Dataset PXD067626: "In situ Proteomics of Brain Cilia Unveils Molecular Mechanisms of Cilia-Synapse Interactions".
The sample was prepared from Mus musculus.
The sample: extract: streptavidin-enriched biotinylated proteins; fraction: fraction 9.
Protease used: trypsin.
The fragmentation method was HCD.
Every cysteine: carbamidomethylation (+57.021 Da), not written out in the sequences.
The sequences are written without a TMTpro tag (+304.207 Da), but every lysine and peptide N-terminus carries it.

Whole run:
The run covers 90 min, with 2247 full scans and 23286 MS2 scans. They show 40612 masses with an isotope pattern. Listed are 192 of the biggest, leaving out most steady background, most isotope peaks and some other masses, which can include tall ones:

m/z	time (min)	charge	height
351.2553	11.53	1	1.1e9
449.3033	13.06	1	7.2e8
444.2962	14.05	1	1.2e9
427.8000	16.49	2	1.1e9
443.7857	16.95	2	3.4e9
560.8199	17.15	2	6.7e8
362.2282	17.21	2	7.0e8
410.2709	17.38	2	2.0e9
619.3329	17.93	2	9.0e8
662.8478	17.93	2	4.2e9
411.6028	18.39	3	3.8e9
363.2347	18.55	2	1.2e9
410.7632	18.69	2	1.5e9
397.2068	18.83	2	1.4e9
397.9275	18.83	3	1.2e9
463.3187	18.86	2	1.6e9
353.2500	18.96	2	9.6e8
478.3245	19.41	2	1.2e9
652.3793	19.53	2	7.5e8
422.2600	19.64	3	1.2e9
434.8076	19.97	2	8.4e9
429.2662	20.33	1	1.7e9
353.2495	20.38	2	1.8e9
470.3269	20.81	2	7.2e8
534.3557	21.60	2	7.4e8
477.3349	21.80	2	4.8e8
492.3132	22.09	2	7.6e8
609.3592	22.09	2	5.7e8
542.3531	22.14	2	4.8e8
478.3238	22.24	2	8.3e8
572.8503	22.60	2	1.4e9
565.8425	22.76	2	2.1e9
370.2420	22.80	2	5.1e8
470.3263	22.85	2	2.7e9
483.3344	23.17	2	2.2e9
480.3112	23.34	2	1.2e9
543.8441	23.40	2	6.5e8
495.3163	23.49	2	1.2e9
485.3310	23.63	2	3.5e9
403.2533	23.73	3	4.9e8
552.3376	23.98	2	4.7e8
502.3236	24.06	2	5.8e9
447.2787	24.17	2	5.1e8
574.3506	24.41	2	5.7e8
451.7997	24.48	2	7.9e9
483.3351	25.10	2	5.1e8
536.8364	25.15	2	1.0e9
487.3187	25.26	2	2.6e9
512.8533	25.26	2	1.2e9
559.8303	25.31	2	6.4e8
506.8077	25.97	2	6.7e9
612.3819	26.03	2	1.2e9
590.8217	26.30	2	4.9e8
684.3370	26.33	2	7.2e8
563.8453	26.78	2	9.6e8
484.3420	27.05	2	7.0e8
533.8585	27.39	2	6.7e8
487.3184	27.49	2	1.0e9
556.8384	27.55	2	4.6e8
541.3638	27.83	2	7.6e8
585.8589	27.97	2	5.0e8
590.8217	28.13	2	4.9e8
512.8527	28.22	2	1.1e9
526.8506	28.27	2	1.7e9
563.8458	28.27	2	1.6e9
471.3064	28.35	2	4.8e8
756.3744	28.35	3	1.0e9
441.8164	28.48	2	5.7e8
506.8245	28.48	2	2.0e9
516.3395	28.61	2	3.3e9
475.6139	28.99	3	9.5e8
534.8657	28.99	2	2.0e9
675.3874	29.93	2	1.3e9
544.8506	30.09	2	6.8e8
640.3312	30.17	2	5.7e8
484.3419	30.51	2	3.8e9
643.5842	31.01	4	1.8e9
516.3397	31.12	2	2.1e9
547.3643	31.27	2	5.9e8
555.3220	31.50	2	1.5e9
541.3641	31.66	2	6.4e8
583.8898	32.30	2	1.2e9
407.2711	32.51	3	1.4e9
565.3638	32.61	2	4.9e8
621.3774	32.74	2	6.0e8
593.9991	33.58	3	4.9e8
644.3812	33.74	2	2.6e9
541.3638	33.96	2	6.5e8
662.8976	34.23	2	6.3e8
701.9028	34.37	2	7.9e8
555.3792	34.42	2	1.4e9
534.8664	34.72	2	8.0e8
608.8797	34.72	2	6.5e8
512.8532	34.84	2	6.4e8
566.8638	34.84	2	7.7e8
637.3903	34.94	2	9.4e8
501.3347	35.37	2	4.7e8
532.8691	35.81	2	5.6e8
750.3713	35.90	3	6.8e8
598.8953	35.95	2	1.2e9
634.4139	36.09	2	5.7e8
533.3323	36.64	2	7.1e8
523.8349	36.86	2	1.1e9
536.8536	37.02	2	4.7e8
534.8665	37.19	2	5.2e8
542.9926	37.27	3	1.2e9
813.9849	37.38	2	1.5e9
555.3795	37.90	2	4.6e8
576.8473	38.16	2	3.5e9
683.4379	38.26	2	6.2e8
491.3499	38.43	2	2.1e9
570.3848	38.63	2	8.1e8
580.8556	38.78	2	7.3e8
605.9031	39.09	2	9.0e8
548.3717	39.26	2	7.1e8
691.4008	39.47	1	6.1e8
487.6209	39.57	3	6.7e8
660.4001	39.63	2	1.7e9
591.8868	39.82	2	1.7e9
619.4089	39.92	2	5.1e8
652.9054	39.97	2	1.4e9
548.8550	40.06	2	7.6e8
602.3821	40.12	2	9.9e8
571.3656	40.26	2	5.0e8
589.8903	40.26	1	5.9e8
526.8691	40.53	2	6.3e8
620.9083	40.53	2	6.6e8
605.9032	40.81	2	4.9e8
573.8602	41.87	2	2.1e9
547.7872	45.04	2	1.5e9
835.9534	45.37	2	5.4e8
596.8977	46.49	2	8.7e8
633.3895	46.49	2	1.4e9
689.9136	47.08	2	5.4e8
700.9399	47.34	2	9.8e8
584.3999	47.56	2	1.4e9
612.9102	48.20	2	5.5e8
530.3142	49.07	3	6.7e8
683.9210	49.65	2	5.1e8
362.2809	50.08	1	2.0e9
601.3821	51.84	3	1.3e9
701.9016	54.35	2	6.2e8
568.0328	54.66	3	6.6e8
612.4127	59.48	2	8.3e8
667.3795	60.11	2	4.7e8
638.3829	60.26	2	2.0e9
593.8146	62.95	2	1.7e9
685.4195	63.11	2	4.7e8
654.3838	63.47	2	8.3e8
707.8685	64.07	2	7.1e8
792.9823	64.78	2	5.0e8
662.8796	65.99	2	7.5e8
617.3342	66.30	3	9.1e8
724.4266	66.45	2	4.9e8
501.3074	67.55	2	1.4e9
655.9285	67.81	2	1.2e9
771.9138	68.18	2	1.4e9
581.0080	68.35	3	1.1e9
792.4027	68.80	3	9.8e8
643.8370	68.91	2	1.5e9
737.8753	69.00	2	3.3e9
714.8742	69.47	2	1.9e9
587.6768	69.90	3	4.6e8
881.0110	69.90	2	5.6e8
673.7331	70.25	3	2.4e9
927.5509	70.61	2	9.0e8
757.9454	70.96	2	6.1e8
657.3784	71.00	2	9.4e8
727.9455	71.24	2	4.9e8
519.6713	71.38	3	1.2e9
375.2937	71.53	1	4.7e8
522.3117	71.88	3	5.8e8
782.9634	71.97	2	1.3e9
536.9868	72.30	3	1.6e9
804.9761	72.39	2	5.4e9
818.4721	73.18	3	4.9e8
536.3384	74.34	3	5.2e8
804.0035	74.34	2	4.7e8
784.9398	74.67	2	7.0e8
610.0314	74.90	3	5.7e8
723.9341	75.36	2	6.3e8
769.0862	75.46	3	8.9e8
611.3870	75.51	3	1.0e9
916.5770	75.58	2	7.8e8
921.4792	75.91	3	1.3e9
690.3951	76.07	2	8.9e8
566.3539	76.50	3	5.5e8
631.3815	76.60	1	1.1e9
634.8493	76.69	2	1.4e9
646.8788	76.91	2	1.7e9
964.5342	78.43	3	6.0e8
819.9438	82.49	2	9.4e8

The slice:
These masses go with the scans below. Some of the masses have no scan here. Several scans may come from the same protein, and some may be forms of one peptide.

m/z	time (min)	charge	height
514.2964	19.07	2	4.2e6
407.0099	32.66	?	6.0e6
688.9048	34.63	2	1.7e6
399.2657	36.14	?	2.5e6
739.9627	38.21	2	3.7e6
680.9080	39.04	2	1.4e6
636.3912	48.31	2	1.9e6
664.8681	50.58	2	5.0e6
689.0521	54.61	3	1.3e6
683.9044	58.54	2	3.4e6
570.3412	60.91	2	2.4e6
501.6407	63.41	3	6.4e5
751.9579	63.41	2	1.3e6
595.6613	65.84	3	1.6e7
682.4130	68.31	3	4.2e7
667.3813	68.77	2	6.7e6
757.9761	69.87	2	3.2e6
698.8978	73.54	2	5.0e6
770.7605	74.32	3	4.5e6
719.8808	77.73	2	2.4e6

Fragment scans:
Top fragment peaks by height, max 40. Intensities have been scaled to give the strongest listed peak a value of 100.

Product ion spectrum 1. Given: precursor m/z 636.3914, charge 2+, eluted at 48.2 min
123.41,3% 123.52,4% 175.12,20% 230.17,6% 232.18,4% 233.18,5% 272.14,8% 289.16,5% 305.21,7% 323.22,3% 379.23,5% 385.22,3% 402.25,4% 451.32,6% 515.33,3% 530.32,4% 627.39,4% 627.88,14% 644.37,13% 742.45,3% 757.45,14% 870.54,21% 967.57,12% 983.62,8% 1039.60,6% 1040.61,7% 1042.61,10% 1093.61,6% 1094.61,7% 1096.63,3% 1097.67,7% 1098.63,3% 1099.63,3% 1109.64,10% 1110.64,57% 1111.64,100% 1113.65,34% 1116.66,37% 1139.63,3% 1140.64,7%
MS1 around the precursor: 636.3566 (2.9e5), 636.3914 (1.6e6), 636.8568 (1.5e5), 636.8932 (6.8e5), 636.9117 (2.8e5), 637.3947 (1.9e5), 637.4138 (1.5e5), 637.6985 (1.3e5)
Peaks accounted for: 175.12 y1 +R, 289.16 y2 +N, 402.25 y3 +I, 515.33 y4 +L, 742.45 y6 +NL, 530.32 b2 +PQ, 644.37 b3 +N, 757.45 b4 +L, 870.54 b5 +L, 983.62 b6 +I, 1097.67 b7 +N, 272.14 y2-17, 385.22 y3-17, 627.39 p-18^2+, 627.88 p-17^2+, 305.21 intact tag
Proposed peptides:
  PQNLLINR - 99%
From: Cyclin-dependent kinase 5 (Cdk5, P49615)

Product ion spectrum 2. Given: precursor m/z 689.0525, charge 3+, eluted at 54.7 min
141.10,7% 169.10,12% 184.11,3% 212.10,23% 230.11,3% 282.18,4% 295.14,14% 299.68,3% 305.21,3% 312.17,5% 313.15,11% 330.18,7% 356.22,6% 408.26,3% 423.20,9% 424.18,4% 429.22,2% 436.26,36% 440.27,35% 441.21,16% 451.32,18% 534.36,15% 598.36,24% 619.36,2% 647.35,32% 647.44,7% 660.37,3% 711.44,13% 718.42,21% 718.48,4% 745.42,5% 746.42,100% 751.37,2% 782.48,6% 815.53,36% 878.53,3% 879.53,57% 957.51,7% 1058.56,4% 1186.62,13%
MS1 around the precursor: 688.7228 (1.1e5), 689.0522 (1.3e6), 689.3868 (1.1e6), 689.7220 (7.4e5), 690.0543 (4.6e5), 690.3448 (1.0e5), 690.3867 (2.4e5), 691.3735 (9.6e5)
Peaks accounted for: 451.32 y1 +K, 598.36 y2 +M(+15.99), 299.68 y2^2+, 711.44 y3 +I, 356.22 y3^2+, 782.48 y4 +A, 879.53 y5 +P, 440.27 y5^2+, 660.37 y9^2+, 436.26 b1 +M, 647.35 b3 +PN, 746.42 b4 +V, 957.51 b6 +PN, 1058.56 b7 +T, 1186.62 b8 +Q, 534.36 y2-64, 647.44 y3-64, 718.48 y4-64, 815.53 y5-64, 408.26 a1, 619.36 a3, 718.42 a4, 141.10 internal PA-28, 169.10 internal PA, 184.11 internal PN-28, 212.10 internal PN, 230.11 internal TQ, 282.18 internal PAI, 295.14 internal PNT-18, 313.15 internal PNT, 429.22 internal PAIM(+15.99), 441.21 internal PNTQ, 305.21 intact tag
Proposed peptides:
  MPNVPNTQPAIM(+15.99)K - 99%
From: Secretory carrier-associated membrane protein 1 (Scamp1, Q8K021)

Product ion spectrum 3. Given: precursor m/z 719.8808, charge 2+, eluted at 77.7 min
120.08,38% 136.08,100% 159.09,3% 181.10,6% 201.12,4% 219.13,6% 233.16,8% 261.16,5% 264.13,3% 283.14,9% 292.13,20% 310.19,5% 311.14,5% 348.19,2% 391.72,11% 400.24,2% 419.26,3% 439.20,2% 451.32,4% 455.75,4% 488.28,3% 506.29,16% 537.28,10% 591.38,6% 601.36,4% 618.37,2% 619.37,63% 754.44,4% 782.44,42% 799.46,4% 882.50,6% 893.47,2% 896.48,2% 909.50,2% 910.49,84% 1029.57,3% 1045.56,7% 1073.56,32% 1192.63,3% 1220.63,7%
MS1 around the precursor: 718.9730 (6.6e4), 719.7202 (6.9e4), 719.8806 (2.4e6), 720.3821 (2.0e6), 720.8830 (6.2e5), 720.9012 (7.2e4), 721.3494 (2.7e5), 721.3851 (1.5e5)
Peaks accounted for: 219.13 y2 +LS, 419.26 b1 +N, 506.29 b2 +S, 619.37 b3 +L, 782.44 b4 +Y, 910.49 b5 +Q, 1073.56 b6 +Y, 1220.63 b7 +F, 201.12 y2-18, 348.19 y3-18, 488.28 b2-18, 601.36 b3-18, 893.47 b5-17, 591.38 a3, 754.44 a4, 882.50 a5, 1045.56 a6, 1192.63 a7, 233.16 internal FL-28, 261.16 internal FL, 264.13 internal YQ-28, 283.14 internal YF-28, 292.13 internal YQ, 311.14 internal YF, 439.20 internal QYF, 120.08 F immonium, 136.08 Y immonium
Proposed peptides:
  NSLYQYFLS - 99%
From: MICOS complex subunit Mic60 (Immt, Q8CAQ8)

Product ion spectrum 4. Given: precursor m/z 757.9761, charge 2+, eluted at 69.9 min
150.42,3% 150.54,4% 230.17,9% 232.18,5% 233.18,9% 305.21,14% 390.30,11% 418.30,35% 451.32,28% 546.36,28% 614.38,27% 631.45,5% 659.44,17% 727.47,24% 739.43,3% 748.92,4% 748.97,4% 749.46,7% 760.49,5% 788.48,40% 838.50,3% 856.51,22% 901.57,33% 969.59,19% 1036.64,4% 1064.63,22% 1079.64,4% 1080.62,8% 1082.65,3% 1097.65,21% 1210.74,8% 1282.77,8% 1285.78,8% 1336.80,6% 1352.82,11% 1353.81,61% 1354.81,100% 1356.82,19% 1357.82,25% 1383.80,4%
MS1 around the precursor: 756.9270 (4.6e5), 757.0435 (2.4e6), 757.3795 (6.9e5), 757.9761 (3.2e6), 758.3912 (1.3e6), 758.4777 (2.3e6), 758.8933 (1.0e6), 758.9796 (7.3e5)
Peaks accounted for: 451.32 y1 +K, 614.38 y2 +Y, 727.47 y3 +L, 856.51 y4 +E, 969.59 y5 +L, 1097.65 y6 +Q, 418.30 b1 +L, 546.36 b2 +Q, 659.44 b3 +L, 788.48 b4 +E, 901.57 b5 +L, 1064.63 b6 +Y, 838.50 y4-18, 1079.64 y6-18, 1080.62 y6-17, 390.30 a1, 631.45 a3, 760.49 a4, 1036.64 a6, 748.97 p-18^2+, 749.46 p-17^2+, 305.21 intact tag
Proposed peptides:
  LQLELYK - 99%
From: Huntingtin (Htt, P42859)

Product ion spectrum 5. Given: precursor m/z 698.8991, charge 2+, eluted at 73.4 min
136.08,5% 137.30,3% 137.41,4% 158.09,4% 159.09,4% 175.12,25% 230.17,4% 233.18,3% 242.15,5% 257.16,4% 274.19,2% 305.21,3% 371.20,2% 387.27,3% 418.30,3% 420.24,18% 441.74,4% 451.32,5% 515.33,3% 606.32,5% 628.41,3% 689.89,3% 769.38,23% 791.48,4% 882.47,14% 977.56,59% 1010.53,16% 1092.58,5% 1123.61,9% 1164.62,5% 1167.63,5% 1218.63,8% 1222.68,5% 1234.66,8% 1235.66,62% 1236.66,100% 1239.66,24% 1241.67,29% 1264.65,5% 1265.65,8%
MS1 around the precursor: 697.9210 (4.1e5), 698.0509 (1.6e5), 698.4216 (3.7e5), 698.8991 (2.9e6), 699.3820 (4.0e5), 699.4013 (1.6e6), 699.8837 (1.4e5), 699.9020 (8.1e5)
Peaks accounted for: 175.12 y1 +R, 274.19 y2 +V, 387.27 y3 +L, 515.33 y4 +Q, 628.41 y5 +L, 791.48 y6 +Y, 977.56 y7 +W, 420.24 b1 +D, 606.32 b2 +W, 769.38 b3 +Y, 882.47 b4 +L, 1010.53 b5 +Q, 1123.61 b6 +L, 1222.68 b7 +V, 158.09 y1-17, 257.16 y2-17, 689.89 p-18^2+, 242.15 internal LQ, 136.08 Y immonium, 159.09 W immonium, 305.21 intact tag
Proposed peptides:
  DWYLQLVR - 99%
From: Huntingtin (Htt, P42859)

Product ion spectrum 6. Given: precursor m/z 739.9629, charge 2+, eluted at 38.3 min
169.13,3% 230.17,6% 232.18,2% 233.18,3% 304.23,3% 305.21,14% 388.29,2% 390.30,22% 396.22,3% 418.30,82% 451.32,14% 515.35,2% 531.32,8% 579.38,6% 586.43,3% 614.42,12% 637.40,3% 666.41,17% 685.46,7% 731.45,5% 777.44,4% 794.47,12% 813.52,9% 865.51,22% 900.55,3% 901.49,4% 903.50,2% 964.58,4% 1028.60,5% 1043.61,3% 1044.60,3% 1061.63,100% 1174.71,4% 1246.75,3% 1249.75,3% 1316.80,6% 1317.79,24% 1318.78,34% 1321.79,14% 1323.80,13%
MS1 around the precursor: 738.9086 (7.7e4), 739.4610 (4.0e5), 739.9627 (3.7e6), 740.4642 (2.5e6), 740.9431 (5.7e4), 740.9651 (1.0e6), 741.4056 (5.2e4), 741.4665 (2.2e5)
Peaks accounted for: 451.32 y1 +K, 579.38 y2 +Q, 666.41 y3 +S, 794.47 y4 +Q, 865.51 y5 +A, 964.58 y6 +V, 1061.63 y7 +P, 531.32 y7^2+, 418.30 b1 +L, 515.35 b2 +P, 614.42 b3 +V, 685.46 b4 +A, 813.52 b5 +Q, 900.55 b6 +S, 1028.60 b7 +Q, 777.44 y4-17, 1043.61 y7-18, 1044.60 y7-17, 390.30 a1, 586.43 a3, 731.45 p-17^2+, 396.22 internal PVAQ, 305.21 intact tag
Proposed peptides:
  LPVAQSQK - 99%
From: MICOS complex subunit Mic60 (Immt, Q8CAQ8)

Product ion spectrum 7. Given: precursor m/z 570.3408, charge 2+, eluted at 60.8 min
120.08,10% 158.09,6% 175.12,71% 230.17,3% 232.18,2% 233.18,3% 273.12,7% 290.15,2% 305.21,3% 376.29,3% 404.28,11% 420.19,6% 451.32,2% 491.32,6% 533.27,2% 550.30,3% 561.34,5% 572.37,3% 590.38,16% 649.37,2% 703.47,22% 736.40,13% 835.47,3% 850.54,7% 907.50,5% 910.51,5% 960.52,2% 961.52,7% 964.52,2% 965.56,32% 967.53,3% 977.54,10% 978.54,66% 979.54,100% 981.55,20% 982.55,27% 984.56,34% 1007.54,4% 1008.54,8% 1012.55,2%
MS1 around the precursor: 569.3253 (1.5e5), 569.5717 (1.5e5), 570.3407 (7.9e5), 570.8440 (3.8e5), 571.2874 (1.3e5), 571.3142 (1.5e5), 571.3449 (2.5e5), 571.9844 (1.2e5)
Peaks accounted for: 175.12 y1 +R, 290.15 y2 +D, 550.30 y4 +LF, 649.37 y5 +V, 736.40 y6 +S, 404.28 b1 +V, 491.32 b2 +S, 590.38 b3 +V, 703.47 b4 +L, 850.54 b5 +F, 965.56 b6 +D, 158.09 y1-17, 273.12 y2-17, 420.19 y3-17, 533.27 y4-17, 572.37 b3-18, 376.29 a1, 561.34 p-18^2+, 120.08 F immonium, 305.21 intact tag
Proposed peptides:
  VSVLFDR - 99%
From: Huntingtin (Htt, P42859)

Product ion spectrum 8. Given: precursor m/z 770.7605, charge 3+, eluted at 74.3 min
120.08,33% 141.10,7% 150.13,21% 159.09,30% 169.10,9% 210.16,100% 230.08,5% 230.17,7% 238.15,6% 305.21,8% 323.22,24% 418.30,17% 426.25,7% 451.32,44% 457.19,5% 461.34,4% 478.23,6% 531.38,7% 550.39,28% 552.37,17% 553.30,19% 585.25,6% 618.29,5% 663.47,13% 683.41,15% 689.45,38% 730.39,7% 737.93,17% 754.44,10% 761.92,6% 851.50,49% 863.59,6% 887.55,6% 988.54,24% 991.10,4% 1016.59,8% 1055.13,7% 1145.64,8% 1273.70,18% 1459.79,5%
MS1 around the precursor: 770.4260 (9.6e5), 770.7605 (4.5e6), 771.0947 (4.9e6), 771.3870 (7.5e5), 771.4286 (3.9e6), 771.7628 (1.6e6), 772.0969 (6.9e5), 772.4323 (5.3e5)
Peaks accounted for: 451.32 y1 +K, 552.37 y2 +T, 683.41 y3 +M, 754.44 y4 +A, 851.50 y5 +P, 426.25 y5^2+, 418.30 b1 +L, 531.38 b2 +L, 689.45 b4 +GT, 887.55 b6 +PT, 1016.59 b7 +E, 1145.64 b8 +E, 1273.70 b9 +Q, 1459.79 b10 +W, 141.10 internal PA-28, 169.10 internal PA, 457.19 internal PTEE, 585.25 internal PTEEQ, 159.09 W immonium, 305.21 intact tag
Proposed peptides:
  LLGTPTEEQWPAMTK - 99%
From: Cyclin-dependent kinase 5 (Cdk5, P49615)

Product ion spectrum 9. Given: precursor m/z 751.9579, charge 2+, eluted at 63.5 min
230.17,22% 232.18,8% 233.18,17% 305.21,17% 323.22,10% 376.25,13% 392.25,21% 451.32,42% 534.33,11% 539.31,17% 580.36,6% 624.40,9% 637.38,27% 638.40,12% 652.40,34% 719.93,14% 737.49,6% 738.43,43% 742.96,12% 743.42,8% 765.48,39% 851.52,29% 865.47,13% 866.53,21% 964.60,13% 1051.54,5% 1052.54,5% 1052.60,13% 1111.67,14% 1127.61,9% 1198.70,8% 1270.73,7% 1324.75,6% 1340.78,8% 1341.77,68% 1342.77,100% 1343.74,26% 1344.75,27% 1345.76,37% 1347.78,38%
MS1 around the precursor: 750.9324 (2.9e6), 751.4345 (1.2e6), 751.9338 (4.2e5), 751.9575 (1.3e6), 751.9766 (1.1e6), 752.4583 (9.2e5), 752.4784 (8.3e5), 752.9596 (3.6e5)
Peaks accounted for: 451.32 y1 +K, 580.36 y2 +E, 637.38 y3 +G, 738.43 y4 +T, 851.52 y5 +L, 964.60 y6 +L, 1111.67 y7 +F, 392.25 b1 +S, 539.31 b2 +F, 652.40 b3 +L, 765.48 b4 +L, 866.53 b5 +T, 1052.60 b7 +GE, 624.40 a3, 737.49 a4, 742.96 p-18^2+, 305.21 intact tag
Proposed peptides:
  SFLLTGEK - 99%
From: Huntingtin (Htt, P42859)

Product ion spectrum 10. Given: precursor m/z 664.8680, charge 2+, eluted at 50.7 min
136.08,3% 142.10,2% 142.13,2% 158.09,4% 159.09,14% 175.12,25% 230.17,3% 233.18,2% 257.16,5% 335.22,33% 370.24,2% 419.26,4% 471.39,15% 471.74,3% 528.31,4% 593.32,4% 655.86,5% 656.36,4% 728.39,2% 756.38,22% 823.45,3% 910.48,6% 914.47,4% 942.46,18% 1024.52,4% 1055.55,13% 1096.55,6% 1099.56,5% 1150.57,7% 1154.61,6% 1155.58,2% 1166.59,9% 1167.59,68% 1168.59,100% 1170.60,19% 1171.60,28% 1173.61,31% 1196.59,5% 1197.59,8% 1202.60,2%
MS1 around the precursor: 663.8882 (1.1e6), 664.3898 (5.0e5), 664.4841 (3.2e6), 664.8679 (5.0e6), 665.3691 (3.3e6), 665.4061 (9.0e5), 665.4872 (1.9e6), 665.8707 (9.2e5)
Peaks accounted for: 175.12 y1 +R, 823.45 y6, 910.48 y7 +S, 419.26 b1 +N, 593.32 b3 +SS, 756.38 b4 +Y, 942.46 b5 +W, 1055.55 b6 +L, 1154.61 b7 +V, 158.09 y1-17, 257.16 y2-17, 370.24 y3-17, 728.39 a4, 914.47 a5, 655.86 p-18^2+, 656.36 p-17^2+, 136.08 Y immonium, 159.09 W immonium
Proposed peptides:
  NSSYWLVR - 99%
From: Huntingtin (Htt, P42859)

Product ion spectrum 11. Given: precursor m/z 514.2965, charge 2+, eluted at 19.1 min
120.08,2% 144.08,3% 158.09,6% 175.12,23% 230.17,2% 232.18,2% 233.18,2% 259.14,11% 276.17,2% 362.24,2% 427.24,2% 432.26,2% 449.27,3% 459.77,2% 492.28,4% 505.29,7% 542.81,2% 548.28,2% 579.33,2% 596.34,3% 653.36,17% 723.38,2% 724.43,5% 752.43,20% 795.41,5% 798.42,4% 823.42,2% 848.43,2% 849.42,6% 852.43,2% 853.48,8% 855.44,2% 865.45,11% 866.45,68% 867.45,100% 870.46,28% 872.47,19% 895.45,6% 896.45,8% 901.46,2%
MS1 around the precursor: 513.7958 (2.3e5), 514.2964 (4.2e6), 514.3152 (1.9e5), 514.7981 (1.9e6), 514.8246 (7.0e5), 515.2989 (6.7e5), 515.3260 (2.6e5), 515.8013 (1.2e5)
Peaks accounted for: 175.12 y1 +R, 276.17 y2 +T, 432.26 y4 +GV, 579.33 y5 +F, 362.24 b1 +G, 449.27 b2 +S, 596.34 b3 +F, 653.36 b4 +G, 752.43 b5 +V, 853.48 b6 +T, 158.09 y1-17, 259.14 y2-17, 724.43 a5, 505.29 p-18^2+, 120.08 F immonium
Proposed peptides:
  GSFGVTR - 99%
From: Huntingtin (Htt, P42859)

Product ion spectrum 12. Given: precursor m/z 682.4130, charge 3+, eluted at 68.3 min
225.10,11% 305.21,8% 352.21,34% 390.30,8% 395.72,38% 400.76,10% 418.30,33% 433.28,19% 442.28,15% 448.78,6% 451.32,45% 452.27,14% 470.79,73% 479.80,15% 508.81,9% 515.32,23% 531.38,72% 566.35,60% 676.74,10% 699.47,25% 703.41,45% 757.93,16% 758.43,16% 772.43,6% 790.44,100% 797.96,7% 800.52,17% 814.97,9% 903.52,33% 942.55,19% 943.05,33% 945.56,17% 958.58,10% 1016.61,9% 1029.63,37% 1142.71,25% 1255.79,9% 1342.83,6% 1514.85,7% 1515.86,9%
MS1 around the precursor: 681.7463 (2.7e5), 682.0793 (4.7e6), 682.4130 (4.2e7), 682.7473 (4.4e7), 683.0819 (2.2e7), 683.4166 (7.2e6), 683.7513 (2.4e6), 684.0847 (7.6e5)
Peaks accounted for: 451.32 y1 +K, 566.35 y2 +D, 703.41 y3 +H, 352.21 y3^2+, 790.44 y4 +S, 395.72 y4^2+, 903.52 y5 +I, 452.27 y5^2+, 1016.61 y6 +L, 508.81 y6^2+, 1514.85 y12, 757.93 y12^2+, 418.30 b1 +L, 531.38 b2 +L, 699.47 b4 +PA, 800.52 b5 +T, 958.58 b7 +TG, 1029.63 b8 +A, 1142.71 b9 +L, 1255.79 b10 +I, 1342.83 b11 +S, 797.96 b13^2+ +HD, 772.43 y4-18, 390.30 a1, 676.74 p-17^3+, 225.10 internal SH, 305.21 intact tag, 758.43 y12^2+ isotope, 1515.86 y12 isotope
Proposed peptides:
  LLPATTGALISHDK - 99%
From: Huntingtin (Htt, P42859)

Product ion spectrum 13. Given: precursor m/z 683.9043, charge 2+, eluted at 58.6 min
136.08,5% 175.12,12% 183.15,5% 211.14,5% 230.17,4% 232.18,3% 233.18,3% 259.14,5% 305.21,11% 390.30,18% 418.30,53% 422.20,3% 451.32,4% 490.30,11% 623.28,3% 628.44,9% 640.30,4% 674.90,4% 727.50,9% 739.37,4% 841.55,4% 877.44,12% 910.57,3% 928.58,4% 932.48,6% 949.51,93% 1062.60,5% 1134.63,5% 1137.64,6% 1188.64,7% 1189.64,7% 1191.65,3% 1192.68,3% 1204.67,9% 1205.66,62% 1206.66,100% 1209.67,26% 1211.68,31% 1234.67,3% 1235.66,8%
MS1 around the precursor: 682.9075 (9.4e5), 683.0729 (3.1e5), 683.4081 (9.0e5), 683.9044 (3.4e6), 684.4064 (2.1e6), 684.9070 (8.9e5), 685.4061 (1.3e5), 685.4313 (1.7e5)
Peaks accounted for: 175.12 y1 +R, 640.30 y5, 739.37 y6 +V, 949.51 y8 +PL, 418.30 b1 +L, 628.44 b3 +PL, 727.50 b4 +V, 841.55 b5 +N, 928.58 b6 +S, 1192.68 b8 +YT, 259.14 y2-17, 422.20 y3-17, 623.28 y5-17, 932.48 y8-17, 910.57 b6-18, 390.30 a1, 674.90 p-18^2+, 183.15 internal PL-28, 211.14 internal PL, 136.08 Y immonium, 305.21 intact tag
Proposed peptides:
  LPLVNSYTR - 99%
From: Huntingtin (Htt, P42859)

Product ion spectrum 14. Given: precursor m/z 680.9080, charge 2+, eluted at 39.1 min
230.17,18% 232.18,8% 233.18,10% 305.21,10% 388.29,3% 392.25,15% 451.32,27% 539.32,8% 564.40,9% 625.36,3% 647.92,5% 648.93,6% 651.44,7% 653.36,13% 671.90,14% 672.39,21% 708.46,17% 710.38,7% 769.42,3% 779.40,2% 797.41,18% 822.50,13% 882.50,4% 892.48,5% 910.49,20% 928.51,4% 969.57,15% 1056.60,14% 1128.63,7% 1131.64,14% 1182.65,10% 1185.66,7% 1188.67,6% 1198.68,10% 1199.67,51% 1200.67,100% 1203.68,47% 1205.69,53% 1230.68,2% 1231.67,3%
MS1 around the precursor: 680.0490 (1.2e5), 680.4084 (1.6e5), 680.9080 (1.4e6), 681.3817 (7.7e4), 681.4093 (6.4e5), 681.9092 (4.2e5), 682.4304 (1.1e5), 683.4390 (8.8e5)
Peaks accounted for: 451.32 y1 +K, 564.40 y2 +L, 651.44 y3 +S, 708.46 y4 +G, 822.50 y5 +N, 969.57 y6 +F, 392.25 b1 +S, 539.32 b2 +F, 653.36 b3 +N, 710.38 b4 +G, 797.41 b5 +S, 910.49 b6 +L, 779.40 b5-18, 892.48 b6-18, 625.36 a3, 769.42 a5, 882.50 a6, 671.90 p-18^2+, 672.39 p-17^2+, 305.21 intact tag
Proposed peptides:
  SFNGSLK - 90%
From: Ribosyldihydronicotinamide dehydrogenase [quinone] (Nqo2, Q9JI75)

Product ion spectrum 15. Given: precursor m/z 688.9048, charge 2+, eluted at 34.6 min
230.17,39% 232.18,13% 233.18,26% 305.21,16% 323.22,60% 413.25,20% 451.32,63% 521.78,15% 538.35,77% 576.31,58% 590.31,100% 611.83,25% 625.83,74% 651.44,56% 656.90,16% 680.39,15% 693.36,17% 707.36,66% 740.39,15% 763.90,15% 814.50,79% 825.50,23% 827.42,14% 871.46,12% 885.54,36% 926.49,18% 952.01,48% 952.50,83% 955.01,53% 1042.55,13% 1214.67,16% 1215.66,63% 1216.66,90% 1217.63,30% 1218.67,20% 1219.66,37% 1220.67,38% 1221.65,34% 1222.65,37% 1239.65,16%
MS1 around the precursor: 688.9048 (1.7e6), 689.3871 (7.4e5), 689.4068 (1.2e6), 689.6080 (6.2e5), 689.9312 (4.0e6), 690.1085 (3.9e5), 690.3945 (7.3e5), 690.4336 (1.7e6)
Peaks accounted for: 451.32 y1 +K, 740.39 b4, 827.42 b5 +S, 926.49 b6 +V, 680.39 p-17^2+, 305.21 intact tag
Proposed peptides:
  NSSFSVK - 40%
From: DENN domain containing 4A (Dennd4a, E9Q8V6), if the peptide is right

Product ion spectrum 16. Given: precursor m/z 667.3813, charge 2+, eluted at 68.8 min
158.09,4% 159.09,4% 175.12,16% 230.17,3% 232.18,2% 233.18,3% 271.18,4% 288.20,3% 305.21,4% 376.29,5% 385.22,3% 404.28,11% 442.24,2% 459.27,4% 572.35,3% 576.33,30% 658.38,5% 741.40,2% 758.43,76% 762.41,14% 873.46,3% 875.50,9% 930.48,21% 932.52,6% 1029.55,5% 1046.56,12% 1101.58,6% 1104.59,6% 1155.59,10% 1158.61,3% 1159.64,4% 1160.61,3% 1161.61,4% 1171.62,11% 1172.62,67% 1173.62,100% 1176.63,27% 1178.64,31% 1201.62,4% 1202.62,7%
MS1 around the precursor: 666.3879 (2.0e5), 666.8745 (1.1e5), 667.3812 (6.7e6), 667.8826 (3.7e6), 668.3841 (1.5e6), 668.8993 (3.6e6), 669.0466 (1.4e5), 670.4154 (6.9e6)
Peaks accounted for: 175.12 y1 +R, 288.20 y2 +I, 459.27 y4 +GN, 572.35 y5 +L, 758.43 y6 +W, 873.46 y7 +D, 930.48 y8 +G, 404.28 b1 +V, 576.33 b3 +GD, 762.41 b4 +W, 875.50 b5 +L, 932.52 b6 +G, 1046.56 b7 +N, 1159.64 b8 +I, 158.09 y1-17, 271.18 y2-17, 385.22 y3-17, 442.24 y4-17, 741.40 y6-17, 376.29 a1, 658.38 p-18^2+, 159.09 W immonium, 305.21 intact tag
Proposed peptides:
  VGDWLGNIR - 99%
From: Huntingtin (Htt, P42859)

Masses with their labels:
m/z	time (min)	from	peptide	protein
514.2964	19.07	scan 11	GSFGVTR	Htt
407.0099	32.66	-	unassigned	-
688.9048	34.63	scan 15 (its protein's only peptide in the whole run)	NSSFSVK (only a guess)	Dennd4a, if the peptide is right (rests on one peptide)
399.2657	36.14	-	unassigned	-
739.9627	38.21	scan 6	LPVAQSQK	Immt
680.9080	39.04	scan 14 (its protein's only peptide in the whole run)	SFNGSLK	Nqo2 (rests on one peptide)
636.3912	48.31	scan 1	PQNLLINR	Cdk5
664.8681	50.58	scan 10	NSSYWLVR	Htt
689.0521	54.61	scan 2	MPNVPNTQPAIM(+15.99)K	Scamp1
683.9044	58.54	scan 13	LPLVNSYTR	Htt
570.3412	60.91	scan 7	VSVLFDR	Htt
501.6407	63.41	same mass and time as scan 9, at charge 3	SFLLTGEK	Htt
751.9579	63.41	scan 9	SFLLTGEK	Htt
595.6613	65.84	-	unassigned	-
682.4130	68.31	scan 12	LLPATTGALISHDK	Htt
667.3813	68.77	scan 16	VGDWLGNIR	Htt
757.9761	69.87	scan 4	LQLELYK	Htt
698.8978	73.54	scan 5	DWYLQLVR	Htt
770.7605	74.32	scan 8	LLGTPTEEQWPAMTK	Cdk5
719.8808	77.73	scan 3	NSLYQYFLS	Immt

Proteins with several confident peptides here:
- Scans 1 and 8: 2 peptides of Cyclin-dependent kinase 5 (Cdk5, P49615). These scans cover residues 129-136 and 218-232 of its 292 residues.
- Scans 3 and 6: 2 peptides of MICOS complex subunit Mic60 (Immt, Q8CAQ8). These scans cover residues 123-130 and 652-660 of its 757 residues.
- Scans 4, 5, 7, 9, 10, 11, 12, 13 and 16: 9 peptides of Huntingtin (Htt, P42859). These scans cover residues 145-151, 315-321, 671-678, 767-775, 838-845, 2077-2084, 2379-2387, 2560-2573 and 2935-2941 of its 3119 residues.